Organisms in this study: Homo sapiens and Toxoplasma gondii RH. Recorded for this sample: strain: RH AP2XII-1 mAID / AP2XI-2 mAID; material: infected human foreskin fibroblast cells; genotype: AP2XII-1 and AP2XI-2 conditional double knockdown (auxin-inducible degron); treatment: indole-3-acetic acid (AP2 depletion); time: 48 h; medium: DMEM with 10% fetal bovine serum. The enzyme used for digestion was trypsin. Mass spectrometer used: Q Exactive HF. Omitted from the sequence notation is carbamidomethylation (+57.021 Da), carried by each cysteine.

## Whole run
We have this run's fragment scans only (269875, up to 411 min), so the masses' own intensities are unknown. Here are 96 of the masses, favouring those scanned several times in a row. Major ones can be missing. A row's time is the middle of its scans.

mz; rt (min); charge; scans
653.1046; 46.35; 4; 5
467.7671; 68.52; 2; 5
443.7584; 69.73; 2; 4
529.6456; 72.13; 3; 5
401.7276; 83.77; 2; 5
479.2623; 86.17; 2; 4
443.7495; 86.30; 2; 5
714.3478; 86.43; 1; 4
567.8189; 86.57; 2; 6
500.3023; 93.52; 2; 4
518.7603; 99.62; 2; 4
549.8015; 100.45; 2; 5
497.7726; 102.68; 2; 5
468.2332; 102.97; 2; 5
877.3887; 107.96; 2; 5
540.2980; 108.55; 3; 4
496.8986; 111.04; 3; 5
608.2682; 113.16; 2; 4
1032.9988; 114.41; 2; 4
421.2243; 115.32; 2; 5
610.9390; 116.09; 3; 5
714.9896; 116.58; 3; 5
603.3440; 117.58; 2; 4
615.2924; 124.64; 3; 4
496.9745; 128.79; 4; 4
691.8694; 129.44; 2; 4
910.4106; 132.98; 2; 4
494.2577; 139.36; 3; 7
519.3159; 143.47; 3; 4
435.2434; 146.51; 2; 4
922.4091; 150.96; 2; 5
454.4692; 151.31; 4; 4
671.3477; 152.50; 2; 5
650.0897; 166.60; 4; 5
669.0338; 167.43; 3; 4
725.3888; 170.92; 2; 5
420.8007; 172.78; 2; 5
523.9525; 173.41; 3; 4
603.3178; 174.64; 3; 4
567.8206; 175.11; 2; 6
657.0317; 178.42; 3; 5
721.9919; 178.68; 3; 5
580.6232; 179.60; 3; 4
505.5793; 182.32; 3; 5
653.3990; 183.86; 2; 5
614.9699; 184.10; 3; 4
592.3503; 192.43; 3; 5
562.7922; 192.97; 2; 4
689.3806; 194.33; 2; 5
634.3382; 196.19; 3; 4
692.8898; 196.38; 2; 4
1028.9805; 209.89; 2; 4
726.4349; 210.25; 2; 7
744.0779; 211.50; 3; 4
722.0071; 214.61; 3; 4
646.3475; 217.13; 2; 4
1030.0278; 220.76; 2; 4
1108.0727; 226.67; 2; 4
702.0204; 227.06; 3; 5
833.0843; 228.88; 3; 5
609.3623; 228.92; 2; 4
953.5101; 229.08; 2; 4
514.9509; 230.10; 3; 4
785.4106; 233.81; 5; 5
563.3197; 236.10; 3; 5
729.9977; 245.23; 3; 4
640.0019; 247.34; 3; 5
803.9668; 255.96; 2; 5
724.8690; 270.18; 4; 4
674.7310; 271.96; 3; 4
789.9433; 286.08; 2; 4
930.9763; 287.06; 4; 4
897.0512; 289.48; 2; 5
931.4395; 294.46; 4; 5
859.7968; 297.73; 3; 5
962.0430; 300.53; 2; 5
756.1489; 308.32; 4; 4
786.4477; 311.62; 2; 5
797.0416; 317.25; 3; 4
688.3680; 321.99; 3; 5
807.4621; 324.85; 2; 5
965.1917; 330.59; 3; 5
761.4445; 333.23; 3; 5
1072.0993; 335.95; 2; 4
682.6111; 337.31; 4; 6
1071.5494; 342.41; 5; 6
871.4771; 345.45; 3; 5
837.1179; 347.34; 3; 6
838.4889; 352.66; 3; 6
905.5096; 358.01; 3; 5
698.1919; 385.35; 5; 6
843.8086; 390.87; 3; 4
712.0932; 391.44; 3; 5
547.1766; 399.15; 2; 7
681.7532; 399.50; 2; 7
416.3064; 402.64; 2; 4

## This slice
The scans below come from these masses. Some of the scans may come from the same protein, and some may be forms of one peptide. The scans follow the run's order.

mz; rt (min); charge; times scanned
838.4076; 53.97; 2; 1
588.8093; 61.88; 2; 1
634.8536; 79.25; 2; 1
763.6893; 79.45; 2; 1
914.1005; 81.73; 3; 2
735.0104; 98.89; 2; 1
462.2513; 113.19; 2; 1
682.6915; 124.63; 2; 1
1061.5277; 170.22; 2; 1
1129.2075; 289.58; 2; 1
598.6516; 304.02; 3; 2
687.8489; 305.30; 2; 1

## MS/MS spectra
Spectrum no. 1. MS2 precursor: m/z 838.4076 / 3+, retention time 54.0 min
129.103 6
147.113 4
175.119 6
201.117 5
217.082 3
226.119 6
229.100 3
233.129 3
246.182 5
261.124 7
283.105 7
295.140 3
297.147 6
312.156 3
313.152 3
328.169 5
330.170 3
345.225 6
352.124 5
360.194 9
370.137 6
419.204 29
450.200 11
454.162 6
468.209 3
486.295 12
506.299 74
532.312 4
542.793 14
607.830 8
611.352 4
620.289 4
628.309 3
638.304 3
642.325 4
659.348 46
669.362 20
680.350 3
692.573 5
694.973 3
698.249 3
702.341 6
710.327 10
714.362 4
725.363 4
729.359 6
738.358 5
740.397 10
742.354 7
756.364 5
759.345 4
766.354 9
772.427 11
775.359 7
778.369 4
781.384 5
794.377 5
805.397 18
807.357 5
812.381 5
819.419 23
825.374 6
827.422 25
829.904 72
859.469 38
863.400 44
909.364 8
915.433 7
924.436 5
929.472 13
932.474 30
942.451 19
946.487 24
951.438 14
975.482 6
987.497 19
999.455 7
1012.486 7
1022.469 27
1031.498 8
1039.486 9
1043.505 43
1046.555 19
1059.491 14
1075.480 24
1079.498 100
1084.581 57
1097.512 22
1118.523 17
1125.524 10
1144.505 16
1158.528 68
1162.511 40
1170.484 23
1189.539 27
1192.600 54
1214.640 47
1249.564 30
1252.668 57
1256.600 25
Peak assignments: {"175.119": "y(1) +R", "659.348": "y(6)", "772.427": "y(7) +L", "859.469": "y(8) +S", "1084.581": "y(10) +PQ", "542.793": "y(10)++", "1252.668": "y(12) +PA", "1192.600": "y(22)++", "642.325": "y(6)-NH3", "1125.524": "b(21)-H2O++"}
Best match: EKGEQEM(+15.99)QGEVPAPQSLPTQSAR
Assignment confidence: likely

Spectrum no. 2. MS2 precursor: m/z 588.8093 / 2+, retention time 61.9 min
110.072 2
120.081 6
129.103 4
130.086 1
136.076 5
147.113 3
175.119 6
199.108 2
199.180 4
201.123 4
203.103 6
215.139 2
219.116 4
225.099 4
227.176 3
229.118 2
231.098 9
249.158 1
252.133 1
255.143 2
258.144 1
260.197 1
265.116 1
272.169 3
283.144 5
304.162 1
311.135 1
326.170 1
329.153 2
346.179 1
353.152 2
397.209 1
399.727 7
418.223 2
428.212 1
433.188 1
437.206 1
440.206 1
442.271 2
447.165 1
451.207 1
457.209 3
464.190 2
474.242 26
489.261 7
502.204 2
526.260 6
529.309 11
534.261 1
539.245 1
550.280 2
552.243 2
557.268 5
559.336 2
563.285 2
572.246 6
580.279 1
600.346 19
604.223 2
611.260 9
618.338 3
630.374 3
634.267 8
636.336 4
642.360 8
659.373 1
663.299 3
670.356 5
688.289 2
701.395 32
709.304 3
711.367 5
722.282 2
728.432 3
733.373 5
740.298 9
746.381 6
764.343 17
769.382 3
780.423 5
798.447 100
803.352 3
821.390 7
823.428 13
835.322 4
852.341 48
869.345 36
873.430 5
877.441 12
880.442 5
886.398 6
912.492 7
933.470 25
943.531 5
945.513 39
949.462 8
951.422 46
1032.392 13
Peak assignments: {"175.119": "y(1) +R", "272.169": "y(2) +P", "529.309": "y(5) +SAV", "600.346": "y(6) +A", "701.395": "y(7) +T", "798.447": "y(8) +P", "399.727": "y(8)++", "945.513": "y(9) +F", "231.098": "b(2) +TE", "255.143": "y(2)-NH3", "457.209": "b(4)-H2O", "203.103": "a(2)", "258.144": "internal SAV", "428.212": "internal PTASA", "120.081": "Imm-F"}
Best match: TEFPTASAVPR via the M+1 peak
Assignment confidence: confident

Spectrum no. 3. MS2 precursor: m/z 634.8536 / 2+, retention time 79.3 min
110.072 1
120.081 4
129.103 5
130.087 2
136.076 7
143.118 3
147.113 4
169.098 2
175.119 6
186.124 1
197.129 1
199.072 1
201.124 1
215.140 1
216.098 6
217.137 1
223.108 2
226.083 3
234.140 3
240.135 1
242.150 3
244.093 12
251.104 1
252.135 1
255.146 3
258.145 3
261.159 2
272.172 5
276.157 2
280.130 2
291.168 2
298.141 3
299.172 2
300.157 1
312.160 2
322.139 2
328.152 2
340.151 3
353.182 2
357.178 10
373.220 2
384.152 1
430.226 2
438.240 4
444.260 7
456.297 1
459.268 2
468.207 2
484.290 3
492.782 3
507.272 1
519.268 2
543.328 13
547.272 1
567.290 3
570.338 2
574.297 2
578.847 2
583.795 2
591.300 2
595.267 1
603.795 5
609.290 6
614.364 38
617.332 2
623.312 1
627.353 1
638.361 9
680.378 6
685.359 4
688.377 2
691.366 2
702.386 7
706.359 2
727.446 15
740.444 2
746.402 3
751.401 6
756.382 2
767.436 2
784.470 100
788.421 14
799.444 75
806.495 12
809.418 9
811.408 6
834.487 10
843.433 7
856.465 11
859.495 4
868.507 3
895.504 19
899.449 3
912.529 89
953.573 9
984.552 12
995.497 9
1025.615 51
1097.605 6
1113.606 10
Peak assignments: {"175.119": "y(1) +R", "272.172": "y(2) +P", "373.220": "y(3) +T", "444.260": "y(4) +A", "543.328": "y(5) +V", "614.364": "y(6) +A", "727.446": "y(7) +L", "784.470": "y(8) +G", "912.529": "y(9) +Q", "1025.615": "y(10) +L", "244.093": "b(2) +NE", "357.178": "b(3) +L", "255.146": "y(2)-NH3", "299.172": "y(6)-NH3++", "767.436": "y(8)-NH3", "895.504": "y(9)-NH3", "226.083": "b(2)-H2O", "340.151": "b(3)-NH3", "468.207": "b(4)-NH3", "216.098": "a(2)", "242.150": "internal LQ"}
Best match: NELQGLAVATPR
Assignment confidence: confident

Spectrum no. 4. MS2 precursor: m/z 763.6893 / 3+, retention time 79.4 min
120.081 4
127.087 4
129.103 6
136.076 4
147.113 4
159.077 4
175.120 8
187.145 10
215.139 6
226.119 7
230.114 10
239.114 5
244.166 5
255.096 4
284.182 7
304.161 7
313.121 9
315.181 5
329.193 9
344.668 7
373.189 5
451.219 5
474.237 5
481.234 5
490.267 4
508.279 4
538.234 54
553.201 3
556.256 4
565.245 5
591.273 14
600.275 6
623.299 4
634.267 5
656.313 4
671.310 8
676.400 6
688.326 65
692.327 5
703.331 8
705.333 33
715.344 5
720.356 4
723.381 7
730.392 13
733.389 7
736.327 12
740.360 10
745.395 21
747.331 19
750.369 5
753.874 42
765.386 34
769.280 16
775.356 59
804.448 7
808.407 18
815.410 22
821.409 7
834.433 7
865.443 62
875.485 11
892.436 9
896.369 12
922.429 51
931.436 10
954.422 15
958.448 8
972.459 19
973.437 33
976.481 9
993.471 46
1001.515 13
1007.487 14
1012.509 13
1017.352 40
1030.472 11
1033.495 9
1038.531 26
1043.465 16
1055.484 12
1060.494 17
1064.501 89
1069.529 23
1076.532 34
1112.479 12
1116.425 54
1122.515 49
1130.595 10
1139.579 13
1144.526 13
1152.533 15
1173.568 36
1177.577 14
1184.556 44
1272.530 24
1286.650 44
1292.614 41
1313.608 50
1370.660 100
Peak assignments: {"175.120": "y(1) +R", "304.161": "y(2) +E", "591.273": "y(5) +GTE", "688.326": "y(6) +P", "344.668": "y(6)++", "775.356": "y(7) +S", "922.429": "y(8) +F", "993.471": "y(9) +A", "1064.501": "y(10) +A", "1177.577": "y(11) +I", "1292.614": "y(12) +D", "715.344": "y(13)++ +H", "973.437": "y(18)++", "159.077": "b(2) +SA", "230.114": "b(3) +A", "1144.526": "precursor++", "120.081": "Imm-F"}
Best match: SAALSEADNHDIAAFSPGTEER via the M+1 peak
Assignment confidence: confident

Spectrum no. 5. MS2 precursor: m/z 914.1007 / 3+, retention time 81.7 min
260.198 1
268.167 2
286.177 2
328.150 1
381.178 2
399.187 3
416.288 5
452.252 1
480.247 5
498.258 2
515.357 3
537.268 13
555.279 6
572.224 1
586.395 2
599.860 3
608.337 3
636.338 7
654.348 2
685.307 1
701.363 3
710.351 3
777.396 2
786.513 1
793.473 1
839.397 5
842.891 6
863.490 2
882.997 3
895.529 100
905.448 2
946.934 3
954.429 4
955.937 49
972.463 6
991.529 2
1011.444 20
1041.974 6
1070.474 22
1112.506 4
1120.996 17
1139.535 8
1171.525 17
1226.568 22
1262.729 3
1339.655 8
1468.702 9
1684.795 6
Peak assignments: {"710.351": "y(6)", "839.397": "y(7) +E", "954.429": "y(8) +D", "1011.444": "y(9) +G", "1139.535": "y(10) +K", "1226.568": "y(11) +S", "1339.655": "y(12) +L", "1468.702": "y(13) +E", "1684.795": "y(15) +SE", "842.891": "y(15)++", "955.937": "y(17)++ +PE", "1041.974": "y(19)++ +GD", "1070.474": "y(20)++ +G", "1120.996": "y(21)++ +T", "1171.525": "y(22)++ +T", "286.177": "b(3) +ALT", "946.934": "y(17)-H2O++", "268.167": "b(3)-H2O", "572.224": "internal PESEE", "685.307": "internal PESEEL"}
Best match: ALTLTTGGDPESEELSKGDETSSPYR
Assignment confidence: confident

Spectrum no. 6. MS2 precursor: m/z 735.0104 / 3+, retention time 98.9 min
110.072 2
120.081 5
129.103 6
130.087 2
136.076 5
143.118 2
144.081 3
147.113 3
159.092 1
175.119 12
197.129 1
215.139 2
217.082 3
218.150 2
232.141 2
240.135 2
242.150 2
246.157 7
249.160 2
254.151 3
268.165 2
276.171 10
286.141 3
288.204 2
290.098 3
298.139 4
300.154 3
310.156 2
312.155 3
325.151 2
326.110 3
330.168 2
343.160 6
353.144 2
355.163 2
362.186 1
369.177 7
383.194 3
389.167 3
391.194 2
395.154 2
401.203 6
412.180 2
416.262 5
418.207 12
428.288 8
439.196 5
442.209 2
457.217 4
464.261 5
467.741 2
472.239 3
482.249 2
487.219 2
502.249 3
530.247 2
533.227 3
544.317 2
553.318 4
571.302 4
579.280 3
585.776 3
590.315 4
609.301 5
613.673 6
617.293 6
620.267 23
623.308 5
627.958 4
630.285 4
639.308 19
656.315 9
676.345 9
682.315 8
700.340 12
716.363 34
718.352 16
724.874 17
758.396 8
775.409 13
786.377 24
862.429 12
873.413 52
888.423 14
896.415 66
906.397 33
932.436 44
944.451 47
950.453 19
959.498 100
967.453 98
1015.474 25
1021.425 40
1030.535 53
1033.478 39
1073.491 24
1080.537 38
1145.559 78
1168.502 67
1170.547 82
Peak assignments: {"175.119": "y(1) +R", "276.171": "y(2) +T", "391.194": "y(3) +D", "639.308": "y(5) +FT", "786.377": "y(6) +F", "873.413": "y(7) +S", "944.451": "y(8) +A", "1073.491": "y(9) +E", "1170.547": "y(10) +P", "585.776": "y(10)++", "617.293": "b(6)", "716.363": "b(7) +V", "932.436": "b(9) +SE", "1033.478": "b(10) +T", "630.285": "b(12)++ +PE", "1015.474": "b(10)-H2O", "298.139": "internal PEA", "312.155": "internal ETV-H2O", "330.168": "internal ETV", "120.081": "Imm-F"}
Best match: KGSNETVSETPEASFFTDTR
Assignment confidence: confident

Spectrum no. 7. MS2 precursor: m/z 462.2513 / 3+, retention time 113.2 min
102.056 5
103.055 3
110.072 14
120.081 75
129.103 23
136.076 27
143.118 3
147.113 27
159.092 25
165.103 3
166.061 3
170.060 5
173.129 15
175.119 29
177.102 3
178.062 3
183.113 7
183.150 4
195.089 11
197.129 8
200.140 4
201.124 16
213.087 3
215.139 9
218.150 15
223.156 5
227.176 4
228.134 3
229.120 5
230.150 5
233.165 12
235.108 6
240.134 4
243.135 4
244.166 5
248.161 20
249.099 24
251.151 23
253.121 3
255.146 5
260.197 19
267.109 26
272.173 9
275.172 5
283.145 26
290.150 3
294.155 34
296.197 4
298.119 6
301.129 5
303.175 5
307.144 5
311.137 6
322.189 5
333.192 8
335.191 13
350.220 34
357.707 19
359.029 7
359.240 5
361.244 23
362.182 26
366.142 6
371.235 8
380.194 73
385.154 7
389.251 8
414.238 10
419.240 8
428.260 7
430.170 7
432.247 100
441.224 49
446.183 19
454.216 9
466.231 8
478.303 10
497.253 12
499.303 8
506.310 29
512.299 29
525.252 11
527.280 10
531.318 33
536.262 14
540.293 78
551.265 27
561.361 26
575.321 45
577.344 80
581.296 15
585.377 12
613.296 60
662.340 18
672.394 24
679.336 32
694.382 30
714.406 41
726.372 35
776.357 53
Peak assignments: {"147.113": "y(1) +K", "248.161": "y(2) +T", "335.191": "y(3) +S", "432.247": "y(4) +P", "531.318": "y(5) +V", "195.089": "b(2) +GH", "294.155": "b(3) +V", "441.224": "b(4) +F", "540.293": "b(5) +V", "726.372": "b(6) +W", "129.103": "y(1)-H2O", "230.150": "y(2)-H2O", "159.092": "y(3)-H2O++", "414.238": "y(4)-H2O", "512.299": "a(5)", "110.072": "Imm-H", "120.081": "Imm-F"}
Best match: GHVFVWQVPSTK
Assignment confidence: confident

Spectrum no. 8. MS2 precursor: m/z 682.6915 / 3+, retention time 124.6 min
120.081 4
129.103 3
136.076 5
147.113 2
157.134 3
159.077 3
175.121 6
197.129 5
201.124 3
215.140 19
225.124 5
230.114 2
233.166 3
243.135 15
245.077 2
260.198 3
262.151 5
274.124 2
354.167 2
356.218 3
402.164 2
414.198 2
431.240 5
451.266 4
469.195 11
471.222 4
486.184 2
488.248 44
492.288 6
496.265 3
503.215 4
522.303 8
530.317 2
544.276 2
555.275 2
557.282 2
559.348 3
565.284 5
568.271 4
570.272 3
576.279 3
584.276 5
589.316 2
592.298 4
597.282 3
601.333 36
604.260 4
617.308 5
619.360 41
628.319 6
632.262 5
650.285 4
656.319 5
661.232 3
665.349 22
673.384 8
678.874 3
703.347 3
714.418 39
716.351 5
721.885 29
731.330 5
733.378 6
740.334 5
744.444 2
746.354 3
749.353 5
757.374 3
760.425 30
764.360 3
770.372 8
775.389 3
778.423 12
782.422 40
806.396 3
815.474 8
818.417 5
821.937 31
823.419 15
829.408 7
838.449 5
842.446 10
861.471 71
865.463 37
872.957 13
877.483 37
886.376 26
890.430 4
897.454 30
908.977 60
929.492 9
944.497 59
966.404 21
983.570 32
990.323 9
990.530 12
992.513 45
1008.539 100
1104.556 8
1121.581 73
Peak assignments: {"175.121": "y(1) +R", "829.408": "y(7)", "565.284": "y(10)++ +GSR", "665.349": "y(12)++ +SL", "721.885": "y(13)++ +L", "778.423": "y(14)++ +L", "821.937": "y(15)++ +S", "865.463": "y(16)++ +S", "908.977": "y(17)++ +S", "944.497": "y(18)++ +A", "159.077": "b(2) +SA", "230.114": "b(3) +A"}
Best match: SAASSSLLSLGSRPLEEEGR
Assignment confidence: confident
Probably mixed in: ELIFTSNAEVIK, 2+, precursor 682.38. Ions: y(1) 147.113, b(2) 243.135, y(2) 260.198, b(3) 356.218, y(5) 559.348, y(7) 760.425, y(8) 861.471, y(9) 1008.539, b(10) 1104.556

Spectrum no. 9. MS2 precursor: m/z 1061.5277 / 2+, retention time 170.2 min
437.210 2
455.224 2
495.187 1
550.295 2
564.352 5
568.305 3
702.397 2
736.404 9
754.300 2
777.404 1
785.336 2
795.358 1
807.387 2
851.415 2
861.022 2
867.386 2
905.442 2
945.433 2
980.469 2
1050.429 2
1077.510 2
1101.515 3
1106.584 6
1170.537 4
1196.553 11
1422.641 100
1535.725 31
Peak assignments: {"564.352": "y(4)", "736.404": "y(6) +GD", "980.469": "y(8) +ED", "1196.553": "y(10) +SE", "1422.641": "y(12) +PE", "1535.725": "y(13) +L", "455.224": "b(5)-H2O", "568.305": "b(6)-H2O"}
Best match: SLNASILPESEEDGDLYLR via the M+1 peak
Assignment confidence: probable

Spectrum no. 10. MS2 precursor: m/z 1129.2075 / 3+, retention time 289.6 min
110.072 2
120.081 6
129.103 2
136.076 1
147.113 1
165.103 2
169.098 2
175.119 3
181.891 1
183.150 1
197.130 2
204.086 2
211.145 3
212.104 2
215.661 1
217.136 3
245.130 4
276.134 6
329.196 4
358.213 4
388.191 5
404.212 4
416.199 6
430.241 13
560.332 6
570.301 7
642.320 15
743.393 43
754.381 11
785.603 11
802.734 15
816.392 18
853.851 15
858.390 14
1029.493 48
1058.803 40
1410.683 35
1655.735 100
Peak assignments: {"175.119": "y(1) +R", "329.196": "y(3) +PG", "165.103": "y(3)++", "430.241": "y(4) +T", "642.320": "y(6) +PD", "816.392": "y(8) +SS", "1029.493": "y(19)++", "276.134": "b(2) +FQ", "416.199": "b(4)-H2O", "858.390": "b(8)-H2O", "110.072": "Imm-H", "120.081": "Imm-F", "136.076": "Imm-Y"}
Best match: FQSALEEASSYLPAFHDDGELFISSPDTPGR via the M+2 peak
Assignment confidence: possible

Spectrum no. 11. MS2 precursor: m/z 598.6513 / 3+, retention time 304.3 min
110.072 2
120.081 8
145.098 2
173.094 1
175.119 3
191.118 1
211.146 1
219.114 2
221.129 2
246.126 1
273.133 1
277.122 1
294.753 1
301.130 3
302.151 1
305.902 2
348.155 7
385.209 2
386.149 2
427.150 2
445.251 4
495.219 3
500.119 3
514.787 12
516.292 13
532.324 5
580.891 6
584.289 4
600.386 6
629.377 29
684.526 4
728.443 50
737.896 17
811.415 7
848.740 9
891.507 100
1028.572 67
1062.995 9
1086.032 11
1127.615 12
Peak assignments: {"175.119": "y(1) +R", "445.251": "y(4) +GNV", "516.292": "y(5) +A", "629.377": "y(6) +I", "728.443": "y(7) +V", "891.507": "y(8) +Y", "1028.572": "y(9) +H", "514.787": "y(9)++", "1127.615": "y(10) +V", "737.896": "y(13)++ +AEF", "811.415": "y(14)++ +F", "173.094": "b(2) +AT", "302.151": "b(3)-H2O", "145.098": "a(2)", "191.118": "internal FA-CO", "219.114": "internal FA", "301.130": "internal HY", "348.155": "internal FAE", "110.072": "Imm-H", "120.081": "Imm-F"}
Best match: ATFAEFVHYVIAGNVR
Assignment confidence: confident

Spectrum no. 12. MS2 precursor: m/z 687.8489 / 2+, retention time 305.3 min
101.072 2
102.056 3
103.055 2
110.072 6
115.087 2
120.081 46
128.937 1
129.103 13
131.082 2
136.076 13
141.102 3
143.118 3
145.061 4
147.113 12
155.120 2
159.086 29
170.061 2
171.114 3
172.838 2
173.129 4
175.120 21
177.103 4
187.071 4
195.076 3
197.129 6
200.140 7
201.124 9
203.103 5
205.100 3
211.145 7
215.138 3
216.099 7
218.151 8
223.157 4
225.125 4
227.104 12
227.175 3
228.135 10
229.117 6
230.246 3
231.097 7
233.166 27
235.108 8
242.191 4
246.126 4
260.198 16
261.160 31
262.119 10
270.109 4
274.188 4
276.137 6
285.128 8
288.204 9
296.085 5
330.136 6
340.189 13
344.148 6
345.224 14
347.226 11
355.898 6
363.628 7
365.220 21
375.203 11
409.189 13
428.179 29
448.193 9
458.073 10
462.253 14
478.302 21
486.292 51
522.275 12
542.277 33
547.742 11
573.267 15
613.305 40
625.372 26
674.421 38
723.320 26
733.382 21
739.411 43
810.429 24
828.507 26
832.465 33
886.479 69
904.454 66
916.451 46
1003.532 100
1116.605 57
Peak assignments: {"147.113": "y(1) +K", "218.151": "y(2) +A", "365.220": "y(3) +F", "478.302": "y(4) +L", "625.372": "y(5) +F", "739.411": "y(6) +N", "886.479": "y(7) +F", "216.099": "b(3) +TGG", "129.103": "y(1)-H2O", "200.140": "y(2)-H2O", "201.124": "y(2)-NH3", "131.082": "a(2)", "120.081": "Imm-F"}
Best match: TGGSWFNFLFAK
Assignment confidence: confident

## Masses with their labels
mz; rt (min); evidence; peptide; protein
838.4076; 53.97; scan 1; EKGEQEM(+15.99)QGEVPAPQSLPTQSAR (uncertain); Uncharacterized protein (A0A7J6K7B3), if the peptide is right
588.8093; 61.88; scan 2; TEFPTASAVPR via the M+1 peak; Uncharacterized protein (A0A7J6K7B3)
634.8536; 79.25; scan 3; NELQGLAVATPR; Uncharacterized protein (A0A7J6K7B3)
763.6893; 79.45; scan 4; SAALSEADNHDIAAFSPGTEER via the M+1 peak; Uncharacterized protein (A0A7J6K7B3)
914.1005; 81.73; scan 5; ALTLTTGGDPESEELSKGDETSSPYR; Uncharacterized protein (A0A7J6K7B3)
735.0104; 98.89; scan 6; KGSNETVSETPEASFFTDTR; Uncharacterized protein (A0A7J6K7B3)
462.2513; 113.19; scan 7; GHVFVWQVPSTK; Uncharacterized protein (A0A7J6K7B3)
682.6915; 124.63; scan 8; SAASSSLLSLGSRPLEEEGR; Uncharacterized protein (A0A7J6K7B3)
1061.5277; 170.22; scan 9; SLNASILPESEEDGDLYLR via the M+1 peak; Uncharacterized protein (A0A7J6K7B3)
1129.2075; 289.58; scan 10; FQSALEEASSYLPAFHDDGELFISSPDTPGR via the M+2 peak (uncertain); Uncharacterized protein (A0A7J6K7B3), if the peptide is right
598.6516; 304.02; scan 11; ATFAEFVHYVIAGNVR; Uncharacterized protein (A0A7J6K7B3)
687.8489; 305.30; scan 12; TGGSWFNFLFAK; Uncharacterized protein (A0A7J6K7B3)

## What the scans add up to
- Scans 2, 3, 4, 5, 6, 7, 8, 9, 11 and 12: 10 peptides of Uncharacterized protein (TGRH88_030190, A0A7J6K7B3, Toxoplasma gondii). These scans cover residues 40-59, 72-83, 123-134, 335-362, 583-602, 891-912, 1061-1086, 1089-1099 and 1127-1145 of its 1420 residues. Scans 1 and 10 may belong here too.